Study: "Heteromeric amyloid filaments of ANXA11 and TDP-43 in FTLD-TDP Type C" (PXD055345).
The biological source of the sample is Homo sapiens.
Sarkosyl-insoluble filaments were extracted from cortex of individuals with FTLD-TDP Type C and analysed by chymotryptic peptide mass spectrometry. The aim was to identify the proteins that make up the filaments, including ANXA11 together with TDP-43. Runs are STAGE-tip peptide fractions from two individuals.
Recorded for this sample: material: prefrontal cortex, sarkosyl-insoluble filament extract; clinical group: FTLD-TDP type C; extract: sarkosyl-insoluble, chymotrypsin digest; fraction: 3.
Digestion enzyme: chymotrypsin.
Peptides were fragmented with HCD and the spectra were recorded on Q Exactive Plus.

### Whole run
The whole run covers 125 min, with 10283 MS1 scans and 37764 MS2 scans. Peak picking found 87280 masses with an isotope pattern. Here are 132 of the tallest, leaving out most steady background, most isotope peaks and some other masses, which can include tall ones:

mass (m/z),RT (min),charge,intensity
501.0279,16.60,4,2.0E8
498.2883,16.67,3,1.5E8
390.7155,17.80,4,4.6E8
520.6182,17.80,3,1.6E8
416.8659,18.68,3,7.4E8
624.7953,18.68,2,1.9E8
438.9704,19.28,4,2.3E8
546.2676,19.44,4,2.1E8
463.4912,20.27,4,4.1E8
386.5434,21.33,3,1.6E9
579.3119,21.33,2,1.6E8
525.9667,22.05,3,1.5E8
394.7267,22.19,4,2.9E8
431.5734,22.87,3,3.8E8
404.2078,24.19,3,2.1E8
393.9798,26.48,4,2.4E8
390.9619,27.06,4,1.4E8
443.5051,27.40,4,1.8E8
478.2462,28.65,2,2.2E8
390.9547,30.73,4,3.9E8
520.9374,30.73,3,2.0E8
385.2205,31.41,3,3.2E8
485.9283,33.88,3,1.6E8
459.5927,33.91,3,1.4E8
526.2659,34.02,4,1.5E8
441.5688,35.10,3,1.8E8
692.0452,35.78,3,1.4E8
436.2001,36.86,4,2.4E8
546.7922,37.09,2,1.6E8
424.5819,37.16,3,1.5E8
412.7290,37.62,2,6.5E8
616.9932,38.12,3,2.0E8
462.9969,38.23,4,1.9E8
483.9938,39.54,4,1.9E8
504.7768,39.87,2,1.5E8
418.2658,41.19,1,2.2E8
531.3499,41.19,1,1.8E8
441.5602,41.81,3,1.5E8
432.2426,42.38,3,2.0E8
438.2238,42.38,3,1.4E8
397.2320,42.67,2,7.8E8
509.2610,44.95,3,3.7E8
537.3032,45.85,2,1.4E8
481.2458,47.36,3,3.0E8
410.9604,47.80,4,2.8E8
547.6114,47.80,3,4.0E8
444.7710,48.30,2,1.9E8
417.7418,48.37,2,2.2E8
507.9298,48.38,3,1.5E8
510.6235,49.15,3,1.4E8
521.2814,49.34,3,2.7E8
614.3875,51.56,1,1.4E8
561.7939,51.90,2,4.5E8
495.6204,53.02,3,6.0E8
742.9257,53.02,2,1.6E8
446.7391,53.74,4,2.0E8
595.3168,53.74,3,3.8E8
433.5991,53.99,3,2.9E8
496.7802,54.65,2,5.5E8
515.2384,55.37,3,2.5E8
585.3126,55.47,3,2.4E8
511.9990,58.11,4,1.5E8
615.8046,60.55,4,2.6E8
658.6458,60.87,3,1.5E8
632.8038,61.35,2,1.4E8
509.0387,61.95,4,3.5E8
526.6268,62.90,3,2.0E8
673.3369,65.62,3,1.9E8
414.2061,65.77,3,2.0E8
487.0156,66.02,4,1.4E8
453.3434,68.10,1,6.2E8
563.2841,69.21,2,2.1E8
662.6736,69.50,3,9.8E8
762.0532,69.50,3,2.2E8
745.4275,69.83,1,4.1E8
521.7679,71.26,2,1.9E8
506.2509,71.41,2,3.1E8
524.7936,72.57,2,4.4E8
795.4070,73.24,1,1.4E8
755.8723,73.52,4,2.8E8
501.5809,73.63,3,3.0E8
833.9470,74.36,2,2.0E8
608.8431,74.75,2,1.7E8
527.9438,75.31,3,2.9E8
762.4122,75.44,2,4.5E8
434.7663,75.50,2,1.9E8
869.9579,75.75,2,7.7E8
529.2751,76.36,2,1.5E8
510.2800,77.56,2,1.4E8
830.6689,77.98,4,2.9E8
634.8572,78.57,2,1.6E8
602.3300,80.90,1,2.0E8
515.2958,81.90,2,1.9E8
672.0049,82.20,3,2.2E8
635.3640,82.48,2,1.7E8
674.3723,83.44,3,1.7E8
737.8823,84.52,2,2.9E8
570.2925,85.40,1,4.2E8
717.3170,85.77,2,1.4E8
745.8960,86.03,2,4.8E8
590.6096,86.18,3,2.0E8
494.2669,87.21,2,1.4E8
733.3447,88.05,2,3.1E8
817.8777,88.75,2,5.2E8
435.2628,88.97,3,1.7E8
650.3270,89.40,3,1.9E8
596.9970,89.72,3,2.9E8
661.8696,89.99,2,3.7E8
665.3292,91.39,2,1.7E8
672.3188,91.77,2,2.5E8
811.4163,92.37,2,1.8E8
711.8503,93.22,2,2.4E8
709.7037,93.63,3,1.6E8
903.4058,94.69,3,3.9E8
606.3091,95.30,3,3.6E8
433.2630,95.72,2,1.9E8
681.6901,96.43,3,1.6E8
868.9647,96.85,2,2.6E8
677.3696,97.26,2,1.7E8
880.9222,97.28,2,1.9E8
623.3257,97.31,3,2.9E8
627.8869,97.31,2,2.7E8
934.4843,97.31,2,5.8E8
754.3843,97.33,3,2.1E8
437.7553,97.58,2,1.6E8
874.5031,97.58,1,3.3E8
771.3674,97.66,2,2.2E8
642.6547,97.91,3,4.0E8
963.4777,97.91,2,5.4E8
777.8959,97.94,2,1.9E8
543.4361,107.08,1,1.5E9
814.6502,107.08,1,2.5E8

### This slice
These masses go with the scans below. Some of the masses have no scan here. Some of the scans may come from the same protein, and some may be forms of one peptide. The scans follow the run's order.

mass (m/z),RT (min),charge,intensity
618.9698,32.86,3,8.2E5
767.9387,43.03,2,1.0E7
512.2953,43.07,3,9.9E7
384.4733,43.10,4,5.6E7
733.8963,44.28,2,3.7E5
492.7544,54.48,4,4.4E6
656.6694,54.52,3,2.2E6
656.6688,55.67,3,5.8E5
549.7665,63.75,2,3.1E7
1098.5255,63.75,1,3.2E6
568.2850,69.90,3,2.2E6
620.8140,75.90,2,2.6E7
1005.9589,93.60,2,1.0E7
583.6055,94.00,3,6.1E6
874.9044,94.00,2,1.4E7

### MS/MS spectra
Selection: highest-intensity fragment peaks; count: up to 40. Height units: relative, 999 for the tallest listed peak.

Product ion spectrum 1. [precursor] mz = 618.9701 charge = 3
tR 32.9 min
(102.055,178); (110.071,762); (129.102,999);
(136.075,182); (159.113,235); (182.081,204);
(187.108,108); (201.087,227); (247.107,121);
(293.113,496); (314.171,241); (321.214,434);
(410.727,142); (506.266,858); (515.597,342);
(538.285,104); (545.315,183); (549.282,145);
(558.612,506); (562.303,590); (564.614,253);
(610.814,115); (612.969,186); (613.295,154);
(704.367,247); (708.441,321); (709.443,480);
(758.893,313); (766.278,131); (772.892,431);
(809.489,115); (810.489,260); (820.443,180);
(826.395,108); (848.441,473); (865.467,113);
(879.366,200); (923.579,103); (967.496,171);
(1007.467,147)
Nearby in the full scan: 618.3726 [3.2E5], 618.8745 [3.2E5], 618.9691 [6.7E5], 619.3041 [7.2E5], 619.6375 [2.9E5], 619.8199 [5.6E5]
Sequence: SVVRRC[Trioxidation]VKLC[Carbamidomethyl]TGHEY
Confidence in the match: 0.80
Protein: Calcium/calmodulin-dependent protein kinase type II subunit beta (CAMK2B, Q13554), if the peptide is right
Ions assigned: 182.08 -> y1 | 766.28 -> y6 | 879.37 -> y7 | 1007.47 -> y8 | 187.11 -> b2 | 848.44 -> b7 | 545.32 -> b9++ | 704.37 -> b12++ | 772.89 -> b13++ | 293.11 -> y2-H2O | 826.40 -> y13-NH3++ | 159.11 -> a2 | 820.44 -> a7 | 612.97 -> prec-H2O+++ | 613.30 -> prec-NH3+++ | 102.06 -> immonium E | 110.07 -> immonium H | 136.08 -> immonium Y

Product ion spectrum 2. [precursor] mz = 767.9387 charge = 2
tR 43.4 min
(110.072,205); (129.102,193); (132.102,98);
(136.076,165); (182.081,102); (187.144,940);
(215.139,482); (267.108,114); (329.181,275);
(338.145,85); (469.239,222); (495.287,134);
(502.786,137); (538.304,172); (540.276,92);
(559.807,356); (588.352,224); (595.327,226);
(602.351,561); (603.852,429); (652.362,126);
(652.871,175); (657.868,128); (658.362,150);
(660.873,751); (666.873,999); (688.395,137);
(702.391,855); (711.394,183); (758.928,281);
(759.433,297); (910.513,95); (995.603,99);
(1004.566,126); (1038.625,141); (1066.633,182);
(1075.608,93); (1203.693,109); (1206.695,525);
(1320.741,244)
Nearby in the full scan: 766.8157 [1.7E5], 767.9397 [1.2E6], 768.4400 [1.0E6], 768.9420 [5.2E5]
Sequence: TINPAKRITAHEAL
Confidence in the match: 0.99
Protein: Calcium/calmodulin-dependent protein kinase type II subunit beta (CAMK2B, Q13554)
Ions assigned: 132.10 -> y1 | 469.24 -> y4 | 540.28 -> y5 | 910.51 -> y8 | 1206.70 -> y11 | 603.85 -> y11++ | 1320.74 -> y12 | 660.87 -> y12++ | 215.14 -> b2 | 329.18 -> b3 | 995.60 -> b9 | 1066.63 -> b10 | 1203.69 -> b11 | 602.35 -> b11++ | 666.87 -> b12++ | 702.39 -> b13++ | 652.36 -> y12-NH3++ | 657.87 -> b12-H2O++ | 658.36 -> b12-NH3++ | 187.14 -> a2 | 758.93 -> prec-H2O++ | 759.43 -> prec-NH3++ | 267.11 -> internal HE | 338.15 -> internal AHE | 110.07 -> immonium H

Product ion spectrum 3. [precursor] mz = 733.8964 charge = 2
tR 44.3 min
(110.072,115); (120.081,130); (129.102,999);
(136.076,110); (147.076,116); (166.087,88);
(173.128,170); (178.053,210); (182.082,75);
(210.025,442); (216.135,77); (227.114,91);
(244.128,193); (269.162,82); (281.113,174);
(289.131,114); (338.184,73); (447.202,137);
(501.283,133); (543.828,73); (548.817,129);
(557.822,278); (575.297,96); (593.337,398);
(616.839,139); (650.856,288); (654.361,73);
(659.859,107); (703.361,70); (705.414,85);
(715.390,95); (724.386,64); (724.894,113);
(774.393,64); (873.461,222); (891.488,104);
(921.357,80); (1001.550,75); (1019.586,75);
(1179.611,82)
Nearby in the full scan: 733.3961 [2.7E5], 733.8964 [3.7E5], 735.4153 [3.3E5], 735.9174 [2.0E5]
Sequence: ASKC[Carbamidomethyl]KGAAVKLADF as its M+1 isotope
Confidence in the match: 0.99
Protein: Calcium/calmodulin-dependent protein kinase type II subunit beta (CAMK2B, Q13554) (or a close relative)
Ions assigned: 166.09 -> y1 | 281.11 -> y2 | 593.34 -> y5 | 891.49 -> y9 | 1019.59 -> y10 | 1179.61 -> y11 | 654.36 -> y12++ | 447.20 -> b4 | 575.30 -> b5 | 703.36 -> b7 | 774.39 -> b8 | 873.46 -> b9 | 1001.55 -> b10 | 501.28 -> b10++ | 557.82 -> b11++ | 650.86 -> b13++ | 269.16 -> b3-H2O | 548.82 -> b11-H2O++ | 724.39 -> prec-H2O++ | 216.14 -> internal SK | 289.13 -> internal KC[Carbamidomethyl] | 120.08 -> immonium F | 724.89 -> prec-H2O++ M+1

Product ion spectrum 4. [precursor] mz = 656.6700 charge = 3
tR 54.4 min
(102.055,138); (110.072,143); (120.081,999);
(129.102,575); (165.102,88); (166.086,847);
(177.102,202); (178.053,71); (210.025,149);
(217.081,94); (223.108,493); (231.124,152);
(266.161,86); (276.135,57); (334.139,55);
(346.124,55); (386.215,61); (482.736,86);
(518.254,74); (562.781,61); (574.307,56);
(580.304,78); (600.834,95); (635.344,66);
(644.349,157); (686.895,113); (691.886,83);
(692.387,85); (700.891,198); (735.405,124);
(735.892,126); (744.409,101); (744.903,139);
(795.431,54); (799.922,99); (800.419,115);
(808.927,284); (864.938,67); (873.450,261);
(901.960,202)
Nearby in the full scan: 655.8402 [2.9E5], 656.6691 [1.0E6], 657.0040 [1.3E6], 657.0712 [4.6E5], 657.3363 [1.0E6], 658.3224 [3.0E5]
Sequence: KHSNIVRLHDSISEEGF
Confidence in the match: 0.99
Protein: Calcium/calmodulin-dependent protein kinase type II subunit beta (CAMK2B, Q13554)
Ions assigned: 166.09 -> y1 | 223.11 -> y2 | 266.16 -> b2 | 177.10 -> b3++ | 600.83 -> b10++ | 644.35 -> b11++ | 700.89 -> b12++ | 744.41 -> b13++ | 808.93 -> b14++ | 873.45 -> b15++ | 901.96 -> b16++ | 334.14 -> y3-H2O | 635.34 -> b11-H2O++ | 691.89 -> b12-H2O++ | 735.41 -> b13-H2O++ | 735.89 -> b13-NH3++ | 799.92 -> b14-H2O++ | 800.42 -> b14-NH3++ | 864.94 -> b15-NH3++ | 217.08 -> internal SE | 346.12 -> internal SEE | 102.06 -> immonium E | 110.07 -> immonium H | 120.08 -> immonium F | 692.39 -> b12-H2O++ M+1

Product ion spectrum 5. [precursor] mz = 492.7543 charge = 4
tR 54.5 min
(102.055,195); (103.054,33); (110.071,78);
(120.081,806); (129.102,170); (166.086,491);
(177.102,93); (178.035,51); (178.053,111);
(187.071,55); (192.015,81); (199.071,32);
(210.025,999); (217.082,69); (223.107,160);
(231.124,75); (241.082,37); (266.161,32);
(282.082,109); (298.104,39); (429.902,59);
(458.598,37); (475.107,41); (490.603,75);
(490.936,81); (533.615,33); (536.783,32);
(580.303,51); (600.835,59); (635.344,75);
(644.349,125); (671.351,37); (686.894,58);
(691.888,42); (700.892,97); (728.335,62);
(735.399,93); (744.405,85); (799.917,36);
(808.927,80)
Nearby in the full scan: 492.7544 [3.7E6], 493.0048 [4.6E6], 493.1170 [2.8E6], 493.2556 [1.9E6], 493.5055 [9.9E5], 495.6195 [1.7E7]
Same neutral mass as scan 4, at another charge and at about the same time. The peaks in common include scan 4's b3++, b10++, b11++, b12++, b13++, b14++, y1 and y2.
Sequence: KHSNIVRLHDSISEEGF
Confidence in the match: 0.99
Protein: Calcium/calmodulin-dependent protein kinase type II subunit beta (CAMK2B, Q13554)
Ions assigned: 166.09 -> y1 | 223.11 -> y2 | 266.16 -> b2 | 177.10 -> b3++ | 600.84 -> b10++ | 644.35 -> b11++ | 429.90 -> b11+++ | 700.89 -> b12++ | 744.41 -> b13++ | 808.93 -> b14++ | 635.34 -> b11-H2O++ | 691.89 -> b12-H2O++ | 735.40 -> b13-H2O++ | 799.92 -> b14-H2O++ | 187.07 -> internal EG | 199.07 -> internal SE-H2O | 217.08 -> internal SE | 102.06 -> immonium E | 110.07 -> immonium H | 120.08 -> immonium F

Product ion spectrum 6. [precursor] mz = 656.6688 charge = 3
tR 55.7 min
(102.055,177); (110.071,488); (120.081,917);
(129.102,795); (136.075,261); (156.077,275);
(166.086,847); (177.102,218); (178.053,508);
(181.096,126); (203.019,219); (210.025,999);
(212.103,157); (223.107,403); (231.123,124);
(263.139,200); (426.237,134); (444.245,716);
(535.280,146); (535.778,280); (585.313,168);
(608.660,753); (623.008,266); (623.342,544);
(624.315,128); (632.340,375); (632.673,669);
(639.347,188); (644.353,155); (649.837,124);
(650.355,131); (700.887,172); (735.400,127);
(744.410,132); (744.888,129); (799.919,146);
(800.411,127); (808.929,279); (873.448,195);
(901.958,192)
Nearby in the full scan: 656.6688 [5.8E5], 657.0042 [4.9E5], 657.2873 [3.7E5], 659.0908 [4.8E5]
The same neutral mass as scan 5, at another charge. The peaks in common include scan 5's b3++, b11++, b12++, b13++, b14++, y1 and y2.
Sequence: KHSNIVRLHDSISEEGF
Confidence in the match: 0.90
Protein: Calcium/calmodulin-dependent protein kinase type II subunit beta (CAMK2B, Q13554)
Ions assigned: 166.09 -> y1 | 223.11 -> y2 | 177.10 -> b3++ | 644.35 -> b11++ | 700.89 -> b12++ | 744.41 -> b13++ | 808.93 -> b14++ | 873.45 -> b15++ | 901.96 -> b16++ | 735.40 -> b13-H2O++ | 799.92 -> b14-H2O++ | 800.41 -> b14-NH3++ | 102.06 -> immonium E | 110.07 -> immonium H | 120.08 -> immonium F

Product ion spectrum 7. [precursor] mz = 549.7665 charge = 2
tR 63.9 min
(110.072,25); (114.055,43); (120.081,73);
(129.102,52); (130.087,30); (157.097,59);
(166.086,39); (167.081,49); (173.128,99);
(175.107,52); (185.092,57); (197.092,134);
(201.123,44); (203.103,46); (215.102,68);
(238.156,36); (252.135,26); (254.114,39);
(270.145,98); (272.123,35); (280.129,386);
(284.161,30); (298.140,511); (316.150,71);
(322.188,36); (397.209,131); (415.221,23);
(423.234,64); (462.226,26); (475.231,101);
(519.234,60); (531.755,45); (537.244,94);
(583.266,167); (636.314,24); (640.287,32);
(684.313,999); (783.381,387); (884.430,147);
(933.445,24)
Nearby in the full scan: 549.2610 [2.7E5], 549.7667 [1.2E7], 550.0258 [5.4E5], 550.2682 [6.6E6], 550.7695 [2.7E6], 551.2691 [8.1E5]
Sequence: [Acetyl]-ATTVTC[Carbamidomethyl]TRF
Confidence in the match: 0.99
Protein: Calcium/calmodulin-dependent protein kinase type II subunit beta (CAMK2B, Q13554)
Ions assigned: 166.09 -> y1 | 322.19 -> y2 | 423.23 -> y3 | 583.27 -> y4 | 684.31 -> y5 | 783.38 -> y6 | 884.43 -> y7 | 114.06 -> b1 | 215.10 -> b2 | 316.15 -> b3 | 415.22 -> b4 | 933.45 -> b8 | 197.09 -> b2-H2O | 298.14 -> b3-H2O | 397.21 -> b4-H2O | 173.13 -> internal TV-CO | 175.11 -> internal TT-CO | 185.09 -> internal TT-H2O | 201.12 -> internal TV | 203.10 -> internal TT | 519.23 -> internal TC[Carbamidomethyl]TR | 120.08 -> immonium F

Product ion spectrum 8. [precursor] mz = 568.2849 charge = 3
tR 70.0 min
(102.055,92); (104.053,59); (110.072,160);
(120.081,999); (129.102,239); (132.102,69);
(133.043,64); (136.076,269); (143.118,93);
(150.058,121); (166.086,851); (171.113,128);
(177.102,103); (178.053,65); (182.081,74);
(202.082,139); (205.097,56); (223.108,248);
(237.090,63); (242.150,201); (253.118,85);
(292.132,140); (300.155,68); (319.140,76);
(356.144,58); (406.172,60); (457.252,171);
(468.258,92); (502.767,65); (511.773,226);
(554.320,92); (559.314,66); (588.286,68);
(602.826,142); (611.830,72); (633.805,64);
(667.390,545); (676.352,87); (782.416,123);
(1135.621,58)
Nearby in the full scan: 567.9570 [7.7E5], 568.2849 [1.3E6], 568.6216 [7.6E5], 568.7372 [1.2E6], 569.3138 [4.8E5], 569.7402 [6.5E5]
Relative to scan 6, the neutral mass is about 265.15 Da lighter. Shared peaks include scan 6's y1 and y2. Moved by the same mass, divided by the ion's charge: that scan's b11++ to 511.77 (b9++ here), b13++ to 611.83 (b11++ here), b14++ to 676.35 (b12++ here).
Sequence: SNIVRLHDSISEEGF
Confidence in the match: 0.99
Protein: Calcium/calmodulin-dependent protein kinase type II subunit beta (CAMK2B, Q13554)
Ions assigned: 166.09 -> y1 | 223.11 -> y2 | 202.08 -> b2 | 468.26 -> b8++ | 511.77 -> b9++ | 1135.62 -> b10 | 611.83 -> b11++ | 676.35 -> b12++ | 205.10 -> y2-H2O | 502.77 -> b9-H2O++ | 559.31 -> b10-H2O++ | 602.83 -> b11-H2O++ | 102.06 -> immonium E | 110.07 -> immonium H | 120.08 -> immonium F

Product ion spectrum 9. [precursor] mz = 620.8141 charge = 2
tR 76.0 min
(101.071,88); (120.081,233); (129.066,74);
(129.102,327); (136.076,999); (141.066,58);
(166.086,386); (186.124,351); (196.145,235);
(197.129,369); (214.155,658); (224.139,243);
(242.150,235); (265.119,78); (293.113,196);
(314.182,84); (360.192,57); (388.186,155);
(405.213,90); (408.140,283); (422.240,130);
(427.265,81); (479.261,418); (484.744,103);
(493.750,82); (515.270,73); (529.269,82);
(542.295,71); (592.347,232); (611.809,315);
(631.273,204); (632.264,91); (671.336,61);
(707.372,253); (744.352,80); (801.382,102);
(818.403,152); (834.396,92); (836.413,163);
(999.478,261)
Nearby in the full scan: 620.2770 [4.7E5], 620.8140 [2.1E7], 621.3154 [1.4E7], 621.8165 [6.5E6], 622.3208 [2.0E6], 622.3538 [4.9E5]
Sequence: QLYEDIGKGAF
Confidence in the match: 0.99
Protein: Calcium/calmodulin-dependent protein kinase type II subunit beta (CAMK2B, Q13554)
Ions assigned: 166.09 -> y1 | 422.24 -> y4 | 479.26 -> y5 | 592.35 -> y6 | 707.37 -> y7 | 836.41 -> y8 | 999.48 -> y9 | 242.15 -> b2 | 405.21 -> b3 | 818.40 -> y8-H2O | 224.14 -> b2-H2O | 388.19 -> b3-NH3 | 631.27 -> b5-H2O | 744.35 -> b6-H2O | 801.38 -> b7-H2O | 493.75 -> b9-H2O++ | 529.27 -> b10-H2O++ | 101.07 -> a1 | 214.16 -> a2 | 611.81 -> prec-H2O++ | 129.07 -> internal GA | 186.12 -> internal GK | 265.12 -> internal YE-CO | 293.11 -> internal YE | 314.18 -> internal GKGA | 408.14 -> internal YED | 120.08 -> immonium F | 136.08 -> immonium Y

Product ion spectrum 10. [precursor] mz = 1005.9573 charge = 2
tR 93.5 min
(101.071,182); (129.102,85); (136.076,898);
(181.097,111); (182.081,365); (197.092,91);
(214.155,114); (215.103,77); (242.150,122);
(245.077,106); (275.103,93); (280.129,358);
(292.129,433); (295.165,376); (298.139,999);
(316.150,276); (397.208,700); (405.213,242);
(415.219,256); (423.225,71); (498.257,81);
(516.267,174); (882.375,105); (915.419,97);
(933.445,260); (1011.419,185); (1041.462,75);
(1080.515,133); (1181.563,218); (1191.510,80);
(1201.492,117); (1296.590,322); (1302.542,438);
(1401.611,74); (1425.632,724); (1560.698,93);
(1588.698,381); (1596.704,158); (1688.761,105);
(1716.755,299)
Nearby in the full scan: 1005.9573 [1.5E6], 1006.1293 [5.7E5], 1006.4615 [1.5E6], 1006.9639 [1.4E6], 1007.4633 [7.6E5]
Compared with scan 7, this peptide measures about 912.38 Da heavier. The peaks in common include that scan's b2, b3, b4 and b8. Shifted by that mass: scan 7's y5 to 1596.70 (y12 here).
Sequence: [Acetyl]-ATTVTC[Carbamidomethyl]TRFTDEYQLY
Confidence in the match: 0.99
Protein: Calcium/calmodulin-dependent protein kinase type II subunit beta (CAMK2B, Q13554)
Ions assigned: 182.08 -> y1 | 295.17 -> y2 | 423.23 -> y3 | 1596.70 -> y12 | 215.10 -> b2 | 316.15 -> b3 | 415.22 -> b4 | 516.27 -> b5 | 933.45 -> b8 | 1080.52 -> b9 | 1181.56 -> b10 | 1296.59 -> b11 | 1425.63 -> b12 | 1588.70 -> b13 | 1716.76 -> b14 | 915.42 -> b15++ | 405.21 -> y3-H2O | 197.09 -> b2-H2O | 298.14 -> b3-H2O | 397.21 -> b4-H2O | 498.26 -> b5-H2O | 1560.70 -> a13 | 1688.76 -> a14 | 214.16 -> internal QL-CO | 242.15 -> internal QL | 245.08 -> internal DE | 292.13 -> internal YQ | 101.07 -> immonium Q | 136.08 -> immonium Y

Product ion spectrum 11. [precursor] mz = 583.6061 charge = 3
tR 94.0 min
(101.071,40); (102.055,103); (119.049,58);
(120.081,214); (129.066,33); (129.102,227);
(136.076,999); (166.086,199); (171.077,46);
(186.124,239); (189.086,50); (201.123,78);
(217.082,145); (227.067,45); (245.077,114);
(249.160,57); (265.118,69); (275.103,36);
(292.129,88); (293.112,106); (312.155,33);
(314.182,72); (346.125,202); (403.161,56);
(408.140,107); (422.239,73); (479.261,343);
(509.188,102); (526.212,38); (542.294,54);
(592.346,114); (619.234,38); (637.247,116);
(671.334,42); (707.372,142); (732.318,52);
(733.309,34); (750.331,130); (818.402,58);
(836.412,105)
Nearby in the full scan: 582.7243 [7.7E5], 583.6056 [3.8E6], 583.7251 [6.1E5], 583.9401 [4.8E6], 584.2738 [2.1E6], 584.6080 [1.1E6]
Against scan 9, this peptide measures about 508.18 Da heavier. Recurring here: scan 9's y1, y4, y5, y6, y7 and y8. Moved by the same mass: scan 9's b2 to 750.33 (b6 here).
Sequence: TDEYQLYEDIGKGAF
Confidence in the match: 0.99
Protein: Calcium/calmodulin-dependent protein kinase type II subunit beta (CAMK2B, Q13554)
Ions assigned: 166.09 -> y1 | 422.24 -> y4 | 479.26 -> y5 | 592.35 -> y6 | 707.37 -> y7 | 836.41 -> y8 | 217.08 -> b2 | 346.13 -> b3 | 509.19 -> b4 | 637.25 -> b5 | 750.33 -> b6 | 818.40 -> y8-H2O | 619.23 -> b5-H2O | 732.32 -> b6-H2O | 733.31 -> b6-NH3 | 189.09 -> a2 | 129.07 -> internal GA | 186.12 -> internal GK | 227.07 -> internal DE-H2O | 245.08 -> internal DE | 265.12 -> internal EY-CO | 275.10 -> internal EY-H2O | 292.13 -> internal YQ | 293.11 -> internal EY | 314.18 -> internal GKGA | 408.14 -> internal DEY | 101.07 -> immonium Q | 102.06 -> immonium E | 120.08 -> immonium F | 136.08 -> immonium Y

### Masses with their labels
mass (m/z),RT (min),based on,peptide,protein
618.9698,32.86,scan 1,SVVRRC[Trioxidation]VKLC[Carbamidomethyl]TGHEY (uncertain),"CAMK2B, if the peptide is right"
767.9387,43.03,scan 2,TINPAKRITAHEAL,CAMK2B
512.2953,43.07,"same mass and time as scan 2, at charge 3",TINPAKRITAHEAL,CAMK2B
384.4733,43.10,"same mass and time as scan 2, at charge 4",TINPAKRITAHEAL,CAMK2B
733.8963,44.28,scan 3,ASKC[Carbamidomethyl]KGAAVKLADF as its M+1 isotope,CAMK2B (or a close relative)
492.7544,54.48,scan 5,KHSNIVRLHDSISEEGF,CAMK2B
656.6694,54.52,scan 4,KHSNIVRLHDSISEEGF,CAMK2B
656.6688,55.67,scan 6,KHSNIVRLHDSISEEGF,CAMK2B
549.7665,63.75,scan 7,[Acetyl]-ATTVTC[Carbamidomethyl]TRF,CAMK2B
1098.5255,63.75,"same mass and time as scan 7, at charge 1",[Acetyl]-ATTVTC[Carbamidomethyl]TRF,CAMK2B
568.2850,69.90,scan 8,SNIVRLHDSISEEGF,CAMK2B
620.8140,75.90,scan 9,QLYEDIGKGAF,CAMK2B
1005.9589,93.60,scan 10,[Acetyl]-ATTVTC[Carbamidomethyl]TRFTDEYQLY,CAMK2B
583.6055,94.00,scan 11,TDEYQLYEDIGKGAF,CAMK2B
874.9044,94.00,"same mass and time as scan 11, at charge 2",TDEYQLYEDIGKGAF,CAMK2B

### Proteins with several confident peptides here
- Scans 2, 3, 4, 5, 6, 7, 8, 9, 10 and 11: 8 peptides of Calcium/calmodulin-dependent protein kinase type II subunit beta (CAMK2B, Q13554). These scans cover residues 2-25, 69-85, 145-158 and 254-267 of its 666 residues. 1 of the peptides could also come from a close relative. Scan 1 may belong here too.